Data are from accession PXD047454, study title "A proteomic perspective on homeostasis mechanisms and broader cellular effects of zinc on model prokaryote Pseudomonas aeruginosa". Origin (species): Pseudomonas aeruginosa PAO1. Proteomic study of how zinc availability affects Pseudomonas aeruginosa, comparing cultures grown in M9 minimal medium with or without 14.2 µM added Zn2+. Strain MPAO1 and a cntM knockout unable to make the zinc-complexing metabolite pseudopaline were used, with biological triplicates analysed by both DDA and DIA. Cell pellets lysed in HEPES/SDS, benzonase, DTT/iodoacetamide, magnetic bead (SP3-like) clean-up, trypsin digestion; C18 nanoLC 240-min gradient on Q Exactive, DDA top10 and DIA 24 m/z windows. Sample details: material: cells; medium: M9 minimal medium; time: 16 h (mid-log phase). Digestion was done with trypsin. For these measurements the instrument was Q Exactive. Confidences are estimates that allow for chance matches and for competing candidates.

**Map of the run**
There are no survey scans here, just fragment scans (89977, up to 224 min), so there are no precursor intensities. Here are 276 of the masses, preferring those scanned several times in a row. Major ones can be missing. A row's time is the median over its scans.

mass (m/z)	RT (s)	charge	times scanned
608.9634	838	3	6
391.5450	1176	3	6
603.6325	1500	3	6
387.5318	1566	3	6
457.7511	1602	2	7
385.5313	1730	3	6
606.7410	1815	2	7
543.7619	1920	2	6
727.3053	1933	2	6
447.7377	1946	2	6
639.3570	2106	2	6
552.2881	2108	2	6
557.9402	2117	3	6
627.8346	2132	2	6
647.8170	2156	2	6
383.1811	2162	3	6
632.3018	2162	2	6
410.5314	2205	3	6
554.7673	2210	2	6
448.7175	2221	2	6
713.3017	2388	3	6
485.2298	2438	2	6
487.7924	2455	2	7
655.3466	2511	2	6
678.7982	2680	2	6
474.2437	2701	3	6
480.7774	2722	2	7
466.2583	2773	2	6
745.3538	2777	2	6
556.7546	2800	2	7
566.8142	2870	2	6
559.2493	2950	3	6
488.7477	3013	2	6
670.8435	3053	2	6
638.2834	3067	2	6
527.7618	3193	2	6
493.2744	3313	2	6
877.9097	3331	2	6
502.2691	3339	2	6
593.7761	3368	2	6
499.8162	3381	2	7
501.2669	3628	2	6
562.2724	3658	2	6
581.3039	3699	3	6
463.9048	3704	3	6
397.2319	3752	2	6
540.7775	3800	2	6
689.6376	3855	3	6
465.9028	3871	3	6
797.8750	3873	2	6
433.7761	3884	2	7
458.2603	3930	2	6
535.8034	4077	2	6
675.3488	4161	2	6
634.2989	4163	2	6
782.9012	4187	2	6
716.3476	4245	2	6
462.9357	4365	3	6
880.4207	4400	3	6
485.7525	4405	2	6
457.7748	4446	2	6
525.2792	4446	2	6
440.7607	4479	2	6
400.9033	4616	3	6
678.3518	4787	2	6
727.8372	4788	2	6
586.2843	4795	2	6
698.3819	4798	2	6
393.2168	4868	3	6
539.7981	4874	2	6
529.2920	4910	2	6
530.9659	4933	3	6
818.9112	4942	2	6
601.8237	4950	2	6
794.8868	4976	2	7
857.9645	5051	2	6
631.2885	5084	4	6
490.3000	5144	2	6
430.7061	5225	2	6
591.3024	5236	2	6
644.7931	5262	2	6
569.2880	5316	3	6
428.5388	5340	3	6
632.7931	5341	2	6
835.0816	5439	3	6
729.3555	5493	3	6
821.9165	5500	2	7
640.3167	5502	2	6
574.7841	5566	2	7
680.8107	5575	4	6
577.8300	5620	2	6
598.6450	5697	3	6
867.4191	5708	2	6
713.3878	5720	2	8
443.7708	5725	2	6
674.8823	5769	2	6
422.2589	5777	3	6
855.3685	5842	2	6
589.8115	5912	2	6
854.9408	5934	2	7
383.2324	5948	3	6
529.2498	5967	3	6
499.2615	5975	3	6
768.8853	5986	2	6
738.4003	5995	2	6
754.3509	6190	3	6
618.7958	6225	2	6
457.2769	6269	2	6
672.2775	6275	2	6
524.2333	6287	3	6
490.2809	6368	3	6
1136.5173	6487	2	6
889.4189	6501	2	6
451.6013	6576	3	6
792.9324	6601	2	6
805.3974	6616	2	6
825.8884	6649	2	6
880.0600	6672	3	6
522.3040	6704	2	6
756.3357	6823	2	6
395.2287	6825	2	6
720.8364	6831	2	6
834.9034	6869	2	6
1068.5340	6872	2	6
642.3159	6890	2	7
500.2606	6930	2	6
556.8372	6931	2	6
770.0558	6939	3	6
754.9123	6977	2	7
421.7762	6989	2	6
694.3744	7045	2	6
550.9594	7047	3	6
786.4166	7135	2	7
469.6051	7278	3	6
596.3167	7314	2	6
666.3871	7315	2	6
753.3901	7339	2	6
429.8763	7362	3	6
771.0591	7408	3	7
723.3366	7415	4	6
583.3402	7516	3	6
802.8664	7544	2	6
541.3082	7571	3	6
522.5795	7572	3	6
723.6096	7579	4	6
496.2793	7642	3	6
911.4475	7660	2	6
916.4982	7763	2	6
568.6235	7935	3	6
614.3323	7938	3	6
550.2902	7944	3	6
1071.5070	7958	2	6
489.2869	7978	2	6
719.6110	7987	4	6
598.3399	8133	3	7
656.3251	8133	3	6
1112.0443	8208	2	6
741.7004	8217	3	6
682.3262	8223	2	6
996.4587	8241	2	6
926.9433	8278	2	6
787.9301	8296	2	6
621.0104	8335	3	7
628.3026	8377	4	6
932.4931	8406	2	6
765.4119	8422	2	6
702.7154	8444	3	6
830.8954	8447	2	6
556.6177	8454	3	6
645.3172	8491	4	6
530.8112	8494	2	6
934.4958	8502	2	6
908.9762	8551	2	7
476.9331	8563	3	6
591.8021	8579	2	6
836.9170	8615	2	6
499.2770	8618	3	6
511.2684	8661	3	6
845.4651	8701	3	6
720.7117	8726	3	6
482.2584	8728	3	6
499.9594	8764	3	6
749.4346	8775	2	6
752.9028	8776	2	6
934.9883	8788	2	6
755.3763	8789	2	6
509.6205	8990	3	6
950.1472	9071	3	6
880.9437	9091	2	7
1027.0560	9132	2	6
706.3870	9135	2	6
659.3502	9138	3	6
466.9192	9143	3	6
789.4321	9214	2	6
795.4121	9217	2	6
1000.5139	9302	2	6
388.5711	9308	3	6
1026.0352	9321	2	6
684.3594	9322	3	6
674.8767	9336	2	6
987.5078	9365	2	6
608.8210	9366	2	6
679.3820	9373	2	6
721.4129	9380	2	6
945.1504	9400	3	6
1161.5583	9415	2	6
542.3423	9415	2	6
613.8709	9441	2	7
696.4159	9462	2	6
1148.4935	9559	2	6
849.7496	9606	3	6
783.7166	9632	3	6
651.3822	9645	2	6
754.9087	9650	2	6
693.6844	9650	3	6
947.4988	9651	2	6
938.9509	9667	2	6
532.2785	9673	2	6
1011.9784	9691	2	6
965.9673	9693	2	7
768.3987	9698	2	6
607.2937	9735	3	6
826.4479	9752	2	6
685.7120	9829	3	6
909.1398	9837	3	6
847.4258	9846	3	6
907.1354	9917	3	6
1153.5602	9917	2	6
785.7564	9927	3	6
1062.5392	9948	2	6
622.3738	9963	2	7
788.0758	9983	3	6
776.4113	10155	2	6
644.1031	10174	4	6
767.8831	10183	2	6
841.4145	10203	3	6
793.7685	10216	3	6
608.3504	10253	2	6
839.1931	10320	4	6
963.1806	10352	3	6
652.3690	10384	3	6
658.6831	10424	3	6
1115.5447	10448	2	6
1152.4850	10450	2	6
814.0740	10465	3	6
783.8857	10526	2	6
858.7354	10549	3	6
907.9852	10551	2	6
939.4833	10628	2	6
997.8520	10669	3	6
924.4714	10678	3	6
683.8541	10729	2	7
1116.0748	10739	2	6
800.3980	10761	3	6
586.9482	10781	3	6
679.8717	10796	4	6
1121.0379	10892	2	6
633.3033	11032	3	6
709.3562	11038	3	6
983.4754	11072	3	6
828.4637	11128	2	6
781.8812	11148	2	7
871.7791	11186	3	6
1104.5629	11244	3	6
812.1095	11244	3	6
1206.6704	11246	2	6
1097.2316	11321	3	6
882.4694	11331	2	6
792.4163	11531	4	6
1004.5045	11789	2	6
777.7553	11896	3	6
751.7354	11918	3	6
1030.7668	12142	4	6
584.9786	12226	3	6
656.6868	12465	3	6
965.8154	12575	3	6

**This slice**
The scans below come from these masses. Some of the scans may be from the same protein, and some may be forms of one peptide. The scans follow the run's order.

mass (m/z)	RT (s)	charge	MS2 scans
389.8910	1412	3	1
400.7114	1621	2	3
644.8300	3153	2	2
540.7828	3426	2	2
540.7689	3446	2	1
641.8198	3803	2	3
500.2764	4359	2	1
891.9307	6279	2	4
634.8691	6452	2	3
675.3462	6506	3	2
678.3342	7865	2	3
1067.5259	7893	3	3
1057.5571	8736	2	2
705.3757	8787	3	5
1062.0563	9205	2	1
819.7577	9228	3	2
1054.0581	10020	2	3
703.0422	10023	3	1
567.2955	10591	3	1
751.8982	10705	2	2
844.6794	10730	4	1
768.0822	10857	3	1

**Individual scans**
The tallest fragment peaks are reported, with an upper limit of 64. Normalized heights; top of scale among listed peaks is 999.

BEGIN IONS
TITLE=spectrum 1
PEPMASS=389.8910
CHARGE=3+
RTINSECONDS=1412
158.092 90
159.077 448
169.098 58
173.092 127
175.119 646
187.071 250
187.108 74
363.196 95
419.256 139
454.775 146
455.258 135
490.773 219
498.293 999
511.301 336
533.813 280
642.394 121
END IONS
Fragment matches:
* 175.119 = y1 +R
* 511.301 = y5
* 419.256 = y8 2+ +GLR
* 454.775 = y9 2+ +A
* 498.293 = y10 2+ +S
* 533.813 = y11 2+ +A
* 173.092 = b2 +TA
* 158.092 = y1-NH3
* 159.077 = int(AS)
* 169.098 = int(PA)
Proposed sequence: TASAGLRPAPAR [confident]

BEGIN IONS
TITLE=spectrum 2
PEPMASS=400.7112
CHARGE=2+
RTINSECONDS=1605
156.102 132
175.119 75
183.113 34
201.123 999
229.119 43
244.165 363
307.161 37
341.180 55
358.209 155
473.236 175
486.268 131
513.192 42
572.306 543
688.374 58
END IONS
Fragment matches:
* 244.165 = y2 +PK
* 358.209 = y3 +N
* 473.236 = y4 +D
* 572.306 = y5 +V
* 229.119 = b2 +DI
* 341.180 = y3-NH3
* 201.123 = a2
Proposed sequence: DIVDNPK [confident]

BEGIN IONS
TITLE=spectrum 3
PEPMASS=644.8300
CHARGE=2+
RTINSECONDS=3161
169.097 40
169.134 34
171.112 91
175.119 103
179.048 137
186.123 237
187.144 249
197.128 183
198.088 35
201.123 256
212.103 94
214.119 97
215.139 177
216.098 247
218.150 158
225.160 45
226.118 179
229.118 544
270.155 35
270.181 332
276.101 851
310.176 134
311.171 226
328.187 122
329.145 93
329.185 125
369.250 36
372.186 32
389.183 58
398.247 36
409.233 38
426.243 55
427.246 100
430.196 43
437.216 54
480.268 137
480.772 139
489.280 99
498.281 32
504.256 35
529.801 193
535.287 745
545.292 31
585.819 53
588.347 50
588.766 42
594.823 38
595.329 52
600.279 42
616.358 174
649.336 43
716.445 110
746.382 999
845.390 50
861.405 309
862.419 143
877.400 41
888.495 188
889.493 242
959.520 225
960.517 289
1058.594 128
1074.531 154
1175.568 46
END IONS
Fragment matches:
* 310.176 = y2 +YK
* 535.287 = y4 +PQ
* 649.336 = y5 +N
* 746.382 = y6 +P
* 861.405 = y7 +D
* 1175.568 = y10 +TNV
* 215.139 = b2 +IT
* 329.185 = b3 +N
* 197.128 = b2-H2O
* 311.171 = b3-H2O
* 187.144 = a2
* 329.145 = int(NVD)
* 389.183 = int(PQY)
* 430.196 = int(TNVD)
* 437.216 = int(PNPQ)
* 600.279 = int(PNPQY)
Proposed sequence: ITNVDPNPQYK [confident]
Another precursor seems to contribute: VEVAGDKVNVTR (2+, m/z 643.86): y1 175.119, b2 229.118, b3 328.187, y4 489.280, y5 588.347, y6 716.445, y8 888.495, y9 959.520, y10 1058.594

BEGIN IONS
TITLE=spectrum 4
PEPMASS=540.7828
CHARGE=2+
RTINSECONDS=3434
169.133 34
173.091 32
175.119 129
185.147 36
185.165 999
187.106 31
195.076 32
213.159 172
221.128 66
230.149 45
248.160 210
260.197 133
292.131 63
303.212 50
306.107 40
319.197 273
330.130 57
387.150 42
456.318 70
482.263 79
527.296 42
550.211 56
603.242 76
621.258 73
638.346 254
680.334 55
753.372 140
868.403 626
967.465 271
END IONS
Fragment matches:
* 248.160 = y2 +TK
* 319.197 = y3 +A
* 482.263 = y4 +Y
* 638.346 = y6 +VG
* 753.372 = y7 +D
* 868.403 = y8 +D
* 967.465 = y9 +V
* 213.159 = b2 +IV
* 230.149 = y2-H2O
* 185.165 = a2
* 173.091 = int(AT)
* 292.131 = int(GYA)
* 330.130 = int(VDD)
* 387.150 = int(DDVG)
Proposed sequence: IVDDVGYATK [confident]

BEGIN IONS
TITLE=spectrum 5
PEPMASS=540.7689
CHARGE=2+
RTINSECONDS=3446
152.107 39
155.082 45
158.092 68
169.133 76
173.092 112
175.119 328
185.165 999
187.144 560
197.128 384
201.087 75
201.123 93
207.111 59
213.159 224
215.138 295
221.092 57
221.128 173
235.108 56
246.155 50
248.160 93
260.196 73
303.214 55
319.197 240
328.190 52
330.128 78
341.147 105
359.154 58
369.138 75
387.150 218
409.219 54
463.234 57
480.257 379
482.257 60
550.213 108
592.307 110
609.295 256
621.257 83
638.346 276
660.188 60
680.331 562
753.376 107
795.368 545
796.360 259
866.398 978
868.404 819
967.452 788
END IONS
Fragment matches:
* 175.119 = y1 +R
* 246.155 = y2 +A
* 409.219 = y3 +Y
* 480.257 = y4 +A
* 609.295 = y5 +E
* 680.331 = y6 +A
* 795.368 = y7 +D
* 866.398 = y8 +A
* 967.452 = y9 +T
* 215.138 = b2 +IT
* 158.092 = y1-NH3
* 463.234 = y4-NH3
* 197.128 = b2-H2O
* 187.144 = a2
* 155.082 = int(TA-H2O)
* 173.092 = int(TA)
* 201.087 = int(AE)
* 207.111 = int(AY-CO)
* 235.108 = int(AY)
* 359.154 = int(TADA)
* 387.150 = int(ADAE)
Proposed sequence: ITADAEAYAR [confident]
Another precursor seems to contribute: IVDDVGYATK (2+, m/z 540.78): b2 213.159, y2 248.160, y3 319.197, y4 482.257, y6 638.346, y7 753.376, y8 868.404

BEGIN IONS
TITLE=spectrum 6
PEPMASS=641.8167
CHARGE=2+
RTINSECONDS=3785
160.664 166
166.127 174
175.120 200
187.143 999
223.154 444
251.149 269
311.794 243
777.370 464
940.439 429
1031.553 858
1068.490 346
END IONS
Fragment matches:
* 175.120 = y1 +R
* 777.370 = y7
* 940.439 = y8 +Y
* 1068.490 = y9 +Q
* 187.143 = a2
Proposed sequence: TIQYTADSVER [probable]

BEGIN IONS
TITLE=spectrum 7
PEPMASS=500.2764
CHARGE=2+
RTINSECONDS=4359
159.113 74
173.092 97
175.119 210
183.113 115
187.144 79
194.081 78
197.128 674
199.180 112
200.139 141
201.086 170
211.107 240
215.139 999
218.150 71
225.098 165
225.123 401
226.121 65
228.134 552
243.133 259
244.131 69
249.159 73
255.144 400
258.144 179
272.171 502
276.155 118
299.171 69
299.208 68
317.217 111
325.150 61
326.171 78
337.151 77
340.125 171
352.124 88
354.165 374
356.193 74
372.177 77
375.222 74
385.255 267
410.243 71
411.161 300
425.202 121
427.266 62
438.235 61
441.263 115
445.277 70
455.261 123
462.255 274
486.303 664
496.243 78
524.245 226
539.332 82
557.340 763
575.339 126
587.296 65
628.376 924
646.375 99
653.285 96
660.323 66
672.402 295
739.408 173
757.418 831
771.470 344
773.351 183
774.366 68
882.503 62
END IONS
Fragment matches:
* 175.119 = y1 +R
* 272.171 = y2 +P
* 385.255 = y3 +L
* 486.303 = y4 +T
* 557.340 = y5 +A
* 628.376 = y6 +A
* 757.418 = y7 +E
* 243.133 = b2 +EL
* 372.177 = b3 +E
* 255.144 = y2-NH3
* 539.332 = y5-H2O
* 739.408 = y7-H2O
* 225.123 = b2-H2O
* 354.165 = b3-H2O
* 425.202 = b4-H2O
* 496.243 = b5-H2O
* 215.139 = a2
* 173.092 = int(AT)
* 201.086 = int(EA)
* 244.131 = int(AAT)
Proposed sequence: ELEAATLPR [confident]
Another precursor seems to contribute: SHDALESNALSVEK (3+, m/z 500.58): b2 225.098, y2 276.155, b3 340.125, y3 375.222, b4 411.161, y4 462.255, b5 524.245, y5 575.339, y6 646.375, b6 653.285

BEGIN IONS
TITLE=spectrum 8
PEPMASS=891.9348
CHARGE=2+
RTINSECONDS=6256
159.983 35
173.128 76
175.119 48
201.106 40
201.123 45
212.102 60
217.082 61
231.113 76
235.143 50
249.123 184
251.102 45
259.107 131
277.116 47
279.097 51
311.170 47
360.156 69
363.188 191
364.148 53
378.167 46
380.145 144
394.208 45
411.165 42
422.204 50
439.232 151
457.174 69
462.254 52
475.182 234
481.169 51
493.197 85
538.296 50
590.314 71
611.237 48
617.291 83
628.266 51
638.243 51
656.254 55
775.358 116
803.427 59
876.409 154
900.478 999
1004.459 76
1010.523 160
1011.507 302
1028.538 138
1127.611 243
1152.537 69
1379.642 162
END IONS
Fragment matches:
* 363.188 = y3 +SEK
* 462.254 = y4 +V
* 590.314 = y5 +Q
* 803.427 = y7 +NV
* 900.478 = y8 +P
* 1028.538 = y9 +Q
* 1127.611 = y10 +V
* 277.116 = b2 +EF
* 378.167 = b3 +T
* 493.197 = b4 +D
* 656.254 = b5 +Y
* 1010.523 = y9-H2O
* 1011.507 = y9-NH3
* 259.107 = b2-H2O
* 360.156 = b3-H2O
* 475.182 = b4-H2O
* 638.243 = b5-H2O
* 249.123 = a2
* 628.266 = a5
* 212.102 = int(PN)
* 217.082 = int(TD)
* 251.102 = int(DY-CO)
* 279.097 = int(DY)
* 311.170 = int(PNV)
* 364.148 = int(FTD)
* 380.145 = int(TDY)
* 439.232 = int(VQPN)
* 538.296 = int(PNVQV)
Proposed sequence: EFTDYVQPNVQVSEK [confident]

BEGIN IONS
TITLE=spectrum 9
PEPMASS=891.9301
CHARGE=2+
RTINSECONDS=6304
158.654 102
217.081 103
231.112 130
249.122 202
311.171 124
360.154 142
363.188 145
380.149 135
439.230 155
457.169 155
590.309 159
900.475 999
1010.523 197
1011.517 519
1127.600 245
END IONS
Same precursor as scan 8. Shared peaks include scan 8's y3, y5, y8 and y10.
Fragment matches:
* 363.188 = y3 +SEK
* 590.309 = y5 +QV
* 900.475 = y8 +PNV
* 1127.600 = y10 +VQ
* 1010.523 = y9-H2O
* 1011.517 = y9-NH3
* 360.154 = b3-H2O
* 249.122 = a2
* 217.081 = int(TD)
* 311.171 = int(PNV)
* 439.230 = int(VQPN)
Proposed sequence: EFTDYVQPNVQVSEK [probable]

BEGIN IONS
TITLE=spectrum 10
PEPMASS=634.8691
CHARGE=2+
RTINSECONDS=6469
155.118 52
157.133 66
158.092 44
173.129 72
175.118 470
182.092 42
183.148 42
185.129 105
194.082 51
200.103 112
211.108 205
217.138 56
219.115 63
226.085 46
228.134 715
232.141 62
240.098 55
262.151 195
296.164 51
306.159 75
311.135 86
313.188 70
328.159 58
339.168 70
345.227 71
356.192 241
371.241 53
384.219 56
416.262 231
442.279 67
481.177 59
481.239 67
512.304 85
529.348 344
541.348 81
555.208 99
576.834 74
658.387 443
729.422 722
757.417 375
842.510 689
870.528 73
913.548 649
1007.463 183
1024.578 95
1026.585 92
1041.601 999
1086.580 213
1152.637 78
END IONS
Fragment matches:
* 175.118 = y1 +R
* 345.227 = y3 +VA
* 416.262 = y4 +A
* 529.348 = y5 +L
* 658.387 = y6 +E
* 729.422 = y7 +A
* 842.510 = y8 +L
* 913.548 = y9 +A
* 1041.601 = y10 +Q
* 228.134 = b2 +VQ
* 356.192 = b3 +Q
* 158.092 = y1-NH3
* 1024.578 = y10-NH3
* 512.304 = y10-H2O 2+
* 1152.637 = y11-NH3
* 211.108 = b2-NH3
* 339.168 = b3-NH3
* 200.103 = int(QA)
* 313.188 = int(QAL)
* 328.159 = int(QQA)
Proposed sequence: VQQALAELAVAR [confident]
Another precursor seems to contribute: LADTLSEGLPVR (2+, m/z 635.85): b2 185.129, y3 371.241, y5 541.348, y7 757.417, y10 1086.580

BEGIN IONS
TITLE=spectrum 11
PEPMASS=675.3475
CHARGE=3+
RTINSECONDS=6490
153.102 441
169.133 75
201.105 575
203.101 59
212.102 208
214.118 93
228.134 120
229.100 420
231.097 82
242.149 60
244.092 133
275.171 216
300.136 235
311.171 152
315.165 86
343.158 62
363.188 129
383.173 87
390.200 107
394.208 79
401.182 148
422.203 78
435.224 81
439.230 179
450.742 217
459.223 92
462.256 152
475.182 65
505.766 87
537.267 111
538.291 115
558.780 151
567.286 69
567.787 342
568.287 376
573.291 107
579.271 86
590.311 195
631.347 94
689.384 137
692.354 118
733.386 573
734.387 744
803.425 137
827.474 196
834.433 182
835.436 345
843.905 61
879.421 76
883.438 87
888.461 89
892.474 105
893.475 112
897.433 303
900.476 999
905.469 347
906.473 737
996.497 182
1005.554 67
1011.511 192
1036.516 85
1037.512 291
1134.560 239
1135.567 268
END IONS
Compared with scan 8, this peptide measures about 241.17 Da heavier. Shared peaks include scan 8's y3, y4, y5, y7 and y8. Shifted by that mass: scan 8's b5 to 897.433 (b7 here).
Fragment matches:
* 363.188 = y3 +SEK
* 462.256 = y4 +V
* 590.311 = y5 +Q
* 689.384 = y6 +V
* 803.425 = y7 +N
* 900.476 = y8 +P
* 450.742 = y8 2+
* 897.433 = b7
* 996.497 = b8 +V
* 573.291 = y5-NH3
* 883.438 = y8-NH3
* 1011.511 = y9-NH3
* 505.766 = y9-H2O 2+
* 879.421 = b7-H2O
* 315.165 = int(QVS)
* 439.230 = int(VQPN)
Proposed sequence: IKEFTDYVQPNVQVSEK [confident]
Another precursor seems to contribute: GGVPMATPVFDGAK (2+, m/z 673.84): b3 214.118, y3 275.171, b4 311.171, y4 390.200, y5 537.267, y7 733.386, y8 834.433, y9 905.469, y10 1036.516

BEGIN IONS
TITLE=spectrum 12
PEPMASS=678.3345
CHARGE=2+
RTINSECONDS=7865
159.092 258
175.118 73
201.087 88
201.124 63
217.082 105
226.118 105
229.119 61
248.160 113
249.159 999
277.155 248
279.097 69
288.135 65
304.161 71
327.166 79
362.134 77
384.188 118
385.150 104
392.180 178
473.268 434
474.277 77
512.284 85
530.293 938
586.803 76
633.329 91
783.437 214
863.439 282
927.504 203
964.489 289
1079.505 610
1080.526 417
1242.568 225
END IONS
Fragment matches:
* 248.160 = y2 +TK
* 473.268 = y4 +PQ
* 530.293 = y5 +G
* 863.439 = y7 +WF
* 964.489 = y8 +T
* 1079.505 = y9 +D
* 1242.568 = y10 +Y
* 277.155 = b2 +IY
* 392.180 = b3 +D
* 512.284 = y5-H2O
* 249.159 = a2
* 217.082 = int(DT)
* 226.118 = int(PQ)
* 279.097 = int(YD)
* 288.135 = int(TW)
* 327.166 = int(PQT)
* 384.188 = int(GPQT)
* 159.092 = Imm-W
Proposed sequence: IYDTWFGPQTK [confident]

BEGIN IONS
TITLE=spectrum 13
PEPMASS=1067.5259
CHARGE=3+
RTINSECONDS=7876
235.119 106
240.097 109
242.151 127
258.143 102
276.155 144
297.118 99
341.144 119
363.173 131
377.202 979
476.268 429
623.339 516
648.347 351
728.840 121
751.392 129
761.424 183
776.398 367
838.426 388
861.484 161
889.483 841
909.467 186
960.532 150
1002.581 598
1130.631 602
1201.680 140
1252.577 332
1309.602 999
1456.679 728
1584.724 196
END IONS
Fragment matches:
* 276.155 = y2 +EK
* 377.202 = y3 +T
* 623.339 = y5 +FV
* 751.392 = y6 +Q
* 838.426 = y7 +S
* 909.467 = y8 +A
* 1252.577 = y11 +DNN
* 1309.602 = y12 +G
* 1456.679 = y13 +F
* 728.840 = y13 2+
* 1584.724 = y15 +GA
* 242.151 = b3 +GAI
* 476.268 = b5 +PH
* 776.398 = b8 +QTA
* 889.483 = b9 +I
* 1002.581 = b10 +L
* 1130.631 = b11 +Q
* 1201.680 = b12 +A
* 258.143 = y2-H2O
* 235.119 = int(PH)
* 648.347 = int(PHQTAI)
Proposed sequence: GAIPHQTAILQAGTEQGAFGDNNASQFVTEK [confident]

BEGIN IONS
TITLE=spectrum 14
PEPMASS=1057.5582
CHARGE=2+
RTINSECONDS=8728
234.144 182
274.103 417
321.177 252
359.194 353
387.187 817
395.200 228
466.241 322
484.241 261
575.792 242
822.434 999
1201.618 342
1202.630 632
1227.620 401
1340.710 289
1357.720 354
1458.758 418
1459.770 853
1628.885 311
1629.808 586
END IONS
Fragment matches:
* 234.144 = y2 +SK
* 321.177 = y3 +S
* 484.241 = y4 +Y
* 822.434 = y8
* 1201.618 = y11 +HIE
* 1357.720 = y13 +GV
* 1458.758 = y14 +T
* 274.103 = b3 +GTD
* 387.187 = b4 +L
* 359.194 = a4
Proposed sequence: GTDLVAVTGVHIEPLGAYSSK [confident]

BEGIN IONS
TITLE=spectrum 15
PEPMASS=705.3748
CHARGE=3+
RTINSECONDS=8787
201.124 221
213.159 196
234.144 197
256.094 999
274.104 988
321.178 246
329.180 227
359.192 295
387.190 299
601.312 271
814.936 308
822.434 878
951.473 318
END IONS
Same neutral mass as scan 14, at another charge. Shared peaks include that scan's b3, b4, y2, y3 and y8.
Fragment matches:
* 234.144 = y2 +SK
* 321.178 = y3 +S
* 822.434 = y8
* 951.473 = y9 +E
* 601.312 = y11 2+ +HI
* 814.936 = y16 2+
* 274.104 = b3 +GTD
* 387.190 = b4 +L
* 256.094 = b3-H2O
* 359.192 = a4
* 201.124 = int(VT)
* 213.159 = int(LV)
* 329.180 = int(AVTG)
Proposed sequence: GTDLVAVTGVHIEPLGAYSSK [probable]

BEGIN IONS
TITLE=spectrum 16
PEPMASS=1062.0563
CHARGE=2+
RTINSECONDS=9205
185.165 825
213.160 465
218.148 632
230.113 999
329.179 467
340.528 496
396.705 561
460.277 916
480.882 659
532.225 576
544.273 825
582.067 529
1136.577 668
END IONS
Fragment matches:
* 218.148 = y2 +AK
* 460.277 = y4 +LE
* 1136.577 = y10
* 213.160 = b2 +VL
* 329.179 = y3-H2O
* 185.165 = a2
* 230.113 = int(TQ)
Proposed sequence: VLTQVDM[Oxidation]ALINTNYALEAK [possible]

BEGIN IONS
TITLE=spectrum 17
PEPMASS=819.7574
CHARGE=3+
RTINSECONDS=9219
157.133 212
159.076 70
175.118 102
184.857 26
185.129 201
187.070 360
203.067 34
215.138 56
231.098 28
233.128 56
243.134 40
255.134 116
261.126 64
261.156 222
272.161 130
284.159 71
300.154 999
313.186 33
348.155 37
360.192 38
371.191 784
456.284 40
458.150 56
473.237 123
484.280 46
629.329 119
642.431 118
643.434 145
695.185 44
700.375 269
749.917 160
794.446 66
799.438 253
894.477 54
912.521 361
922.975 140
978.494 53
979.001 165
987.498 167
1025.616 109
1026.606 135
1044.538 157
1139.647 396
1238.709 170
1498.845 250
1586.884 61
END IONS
Fragment matches:
* 261.156 = y2 +NK
* 473.237 = y4 +PD
* 629.329 = y5 +R
* 700.375 = y6 +A
* 799.438 = y7 +V
* 912.521 = y8 +L
* 1025.616 = y9 +I
* 1139.647 = y10 +N
* 1238.709 = y11 +V
* 1498.845 = y13 +PY
* 749.917 = y13 2+
* 894.477 = y16 2+ +SDS
* 922.975 = y17 2+ +G
* 987.498 = y18 2+ +E
* 187.070 = b2 +DA
* 300.154 = b3 +L
* 371.191 = b4 +A
* 484.280 = b5 +I
* 978.494 = y18-H2O 2+
* 979.001 = y18-NH3 2+
* 159.076 = a2
* 272.161 = a3
* 157.133 = int(AL-CO)
* 185.129 = int(AL)
* 203.067 = int(SD)
* 215.138 = int(IE-CO)
* 243.134 = int(IE)
* 348.155 = int(SPY)
* 360.192 = int(PYV)
Proposed sequence: DALAIEGSDSPYVNILVARPDNK [confident]

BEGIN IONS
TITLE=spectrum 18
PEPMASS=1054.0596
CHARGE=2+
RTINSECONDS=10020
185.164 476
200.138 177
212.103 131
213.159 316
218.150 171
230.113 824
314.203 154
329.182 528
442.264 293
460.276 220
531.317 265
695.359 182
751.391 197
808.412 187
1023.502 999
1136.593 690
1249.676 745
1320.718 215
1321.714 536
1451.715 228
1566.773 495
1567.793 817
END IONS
Fragment matches:
* 218.150 = y2 +AK
* 460.276 = y4 +LE
* 531.317 = y5 +A
* 808.412 = y7 +NY
* 1023.502 = y9 +NT
* 1136.593 = y10 +I
* 1249.676 = y11 +L
* 1320.718 = y12 +A
* 1566.773 = y14 +DM
* 213.159 = b2 +VL
* 314.203 = b3 +T
* 442.264 = b4 +Q
* 200.138 = y2-H2O
* 329.182 = y3-H2O
* 185.164 = a2
* 212.103 = int(TQ-H2O)
* 230.113 = int(TQ)
Proposed sequence: VLTQVDMALINTNYALEAK [confident]

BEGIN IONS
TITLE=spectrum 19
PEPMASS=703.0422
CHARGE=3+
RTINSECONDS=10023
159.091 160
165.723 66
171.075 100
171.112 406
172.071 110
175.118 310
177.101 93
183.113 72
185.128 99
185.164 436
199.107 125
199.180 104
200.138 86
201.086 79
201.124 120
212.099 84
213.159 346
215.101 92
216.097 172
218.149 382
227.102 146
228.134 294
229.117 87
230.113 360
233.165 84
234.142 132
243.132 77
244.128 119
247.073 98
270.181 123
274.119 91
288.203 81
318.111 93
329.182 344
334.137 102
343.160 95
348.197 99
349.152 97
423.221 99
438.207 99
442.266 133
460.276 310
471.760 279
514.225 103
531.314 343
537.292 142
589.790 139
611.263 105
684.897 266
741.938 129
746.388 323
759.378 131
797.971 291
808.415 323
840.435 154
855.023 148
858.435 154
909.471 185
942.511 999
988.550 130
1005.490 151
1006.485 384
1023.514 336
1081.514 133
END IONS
Same neutral mass as scan 18, in a different charge state and at about the same time. Recurring here: that scan's b2, b4, y2, y4, y5, y7 and y9.
Fragment matches:
* 218.149 = y2 +AK
* 460.276 = y4 +LE
* 531.314 = y5 +A
* 808.415 = y7 +NY
* 909.471 = y8 +T
* 1023.514 = y9 +N
* 213.159 = b2 +VL
* 442.266 = b4 +TQ
* 858.435 = b8
* 200.138 = y2-H2O
* 201.124 = y2-NH3
* 329.182 = y3-H2O
* 1005.490 = y9-H2O
* 1006.485 = y9-NH3
* 840.435 = b8-H2O
* 185.164 = a2
* 318.111 = int(DMA)
* 343.160 = int(QVD)
* 349.152 = int(NYA)
Proposed sequence: VLTQVDMALINTNYALEAK [confident]

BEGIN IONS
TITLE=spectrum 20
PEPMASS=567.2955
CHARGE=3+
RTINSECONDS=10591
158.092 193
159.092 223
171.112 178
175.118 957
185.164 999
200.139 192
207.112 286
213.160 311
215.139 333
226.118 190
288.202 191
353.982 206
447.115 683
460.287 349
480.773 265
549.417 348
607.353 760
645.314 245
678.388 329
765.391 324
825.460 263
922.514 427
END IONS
Fragment matches:
* 175.118 = y1 +R
* 288.202 = y2 +L
* 460.287 = y4 +TA
* 607.353 = y5 +F
* 678.388 = y6 +A
* 825.460 = y7 +F
* 922.514 = y8 +P
* 213.160 = b2 +VI
* 158.092 = y1-NH3
* 185.164 = a2
Proposed sequence: VIAYDDTPFAFTALR [confident]

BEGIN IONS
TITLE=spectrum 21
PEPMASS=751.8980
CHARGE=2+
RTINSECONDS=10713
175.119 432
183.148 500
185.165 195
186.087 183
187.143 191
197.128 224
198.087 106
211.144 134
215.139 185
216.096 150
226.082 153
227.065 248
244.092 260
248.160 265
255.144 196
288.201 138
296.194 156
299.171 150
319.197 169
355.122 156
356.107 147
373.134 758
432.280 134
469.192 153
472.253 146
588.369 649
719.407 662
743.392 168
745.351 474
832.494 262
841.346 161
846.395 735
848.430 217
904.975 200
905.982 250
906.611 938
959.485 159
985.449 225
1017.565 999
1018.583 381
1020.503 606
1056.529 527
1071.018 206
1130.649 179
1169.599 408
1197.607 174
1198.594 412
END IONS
Fragment matches:
* 248.160 = y2 +TK
* 319.197 = y3 +A
* 432.280 = y4 +L
* 588.369 = y6 +GV
* 719.407 = y7 +M
* 832.494 = y8 +L
* 1017.565 = y10 +GQ
* 1130.649 = y11 +I
* 244.092 = b2 +QD
* 373.134 = b3 +E
* 226.082 = b2-H2O
* 227.065 = b2-NH3
* 355.122 = b3-H2O
* 356.107 = b3-NH3
* 469.192 = b4-NH3
* 216.096 = a2
* 299.171 = int(IGQ)
Proposed sequence: QDEIGQLMGVLATK [confident]

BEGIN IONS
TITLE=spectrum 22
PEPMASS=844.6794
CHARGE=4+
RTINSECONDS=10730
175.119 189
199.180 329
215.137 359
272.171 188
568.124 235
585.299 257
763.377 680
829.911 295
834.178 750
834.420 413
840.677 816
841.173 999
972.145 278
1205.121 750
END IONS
Fragment matches: no ion series assigned
Proposed sequence: unknown

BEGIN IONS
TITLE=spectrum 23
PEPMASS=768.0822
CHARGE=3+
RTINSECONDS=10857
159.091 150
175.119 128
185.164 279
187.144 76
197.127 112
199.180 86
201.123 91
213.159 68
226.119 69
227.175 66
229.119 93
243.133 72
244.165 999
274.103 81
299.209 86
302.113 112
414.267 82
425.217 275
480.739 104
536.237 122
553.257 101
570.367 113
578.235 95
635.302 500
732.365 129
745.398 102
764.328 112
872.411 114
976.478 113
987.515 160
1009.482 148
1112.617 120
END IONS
Fragment matches:
* 244.165 = y2 +PK
* 414.267 = y4 +GI
* 570.367 = y6 +GV
* 1112.617 = y11
* 536.237 = b4
* 635.302 = b5 +V
* 732.365 = b6 +P
* 976.478 = b8 +PF
* 226.119 = b2-H2O
* 197.127 = int(VP)
* 199.180 = int(LI-CO)
* 201.123 = int(IS)
* 227.175 = int(LI)
* 229.119 = int(EV)
Proposed sequence: DKYEVPPFTISNDLIGVGIPK [probable]

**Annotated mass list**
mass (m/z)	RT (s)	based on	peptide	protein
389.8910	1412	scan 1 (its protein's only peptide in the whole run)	TASAGLRPAPAR	tla3 (rests on one peptide)
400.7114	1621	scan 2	DIVDNPK	Probable TonB-dependent receptor (Q9HT68)
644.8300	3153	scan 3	ITNVDPNPQYK	Band 7 domain-containing protein (Q9I2V1)
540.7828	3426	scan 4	IVDDVGYATK	Band 7 domain-containing protein (Q9I2V1)
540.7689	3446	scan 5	ITADAEAYAR	Band 7 domain-containing protein (Q9I2V1)
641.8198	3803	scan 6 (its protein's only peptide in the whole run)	TIQYTADSVER	pilV (rests on one peptide)
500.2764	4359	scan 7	ELEAATLPR	Probable TonB-dependent receptor (Q9HT68)
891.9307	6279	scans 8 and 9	EFTDYVQPNVQVSEK	Probable TonB-dependent receptor (Q9HT68)
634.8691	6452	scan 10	VQQALAELAVAR	Band 7 domain-containing protein (Q9I2V1)
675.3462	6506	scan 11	IKEFTDYVQPNVQVSEK	Probable TonB-dependent receptor (Q9HT68)
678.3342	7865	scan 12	IYDTWFGPQTK	Probable binding protein component of ABC transporter (Q9I1R3)
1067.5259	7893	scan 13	GAIPHQTAILQAGTEQGAFGDNNASQFVTEK	Band 7 domain-containing protein (Q9I2V1)
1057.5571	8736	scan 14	GTDLVAVTGVHIEPLGAYSSK	Probable TonB-dependent receptor (Q9HT68)
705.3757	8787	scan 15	GTDLVAVTGVHIEPLGAYSSK	Probable TonB-dependent receptor (Q9HT68)
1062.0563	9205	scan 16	VLTQVDM[Oxidation]ALINTNYALEAK (uncertain)	Probable TonB-dependent receptor (Q9HT68), if the peptide is right
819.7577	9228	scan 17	DALAIEGSDSPYVNILVARPDNK	Probable TonB-dependent receptor (Q9HT68)
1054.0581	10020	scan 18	VLTQVDMALINTNYALEAK	Probable TonB-dependent receptor (Q9HT68)
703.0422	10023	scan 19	VLTQVDMALINTNYALEAK	Probable TonB-dependent receptor (Q9HT68)
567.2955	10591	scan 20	VIAYDDTPFAFTALR	Probable binding protein component of ABC transporter (Q9I1R3)
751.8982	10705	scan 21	QDEIGQLMGVLATK	Band 7 domain-containing protein (Q9I2V1)
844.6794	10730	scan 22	unassigned	-
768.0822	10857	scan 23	DKYEVPPFTISNDLIGVGIPK	Probable binding protein component of ABC transporter (Q9I1R3)

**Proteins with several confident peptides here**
- Scans 2, 7, 8, 9, 11, 14, 15, 17, 18 and 19: 7 peptides of Probable TonB-dependent receptor (PA5505, Q9HT68). These scans cover residues 54-70, 91-111, 160-166, 172-199 and 205-227 of its 260 residues. Scan 16 may belong here too.
- Scans 3, 4, 5, 10, 13 and 21: 6 peptides of Band 7 domain-containing protein (PA1791, Q9I2V1). These scans cover residues 50-59, 195-225, 252-262, 268-279, 359-368 and 417-430 of its 443 residues.
- Scans 12, 20 and 23: 3 peptides of Probable binding protein component of ABC transporter (PA2204, Q9I1R3). These scans cover residues 161-175, 200-220 and 245-255 of its 268 residues.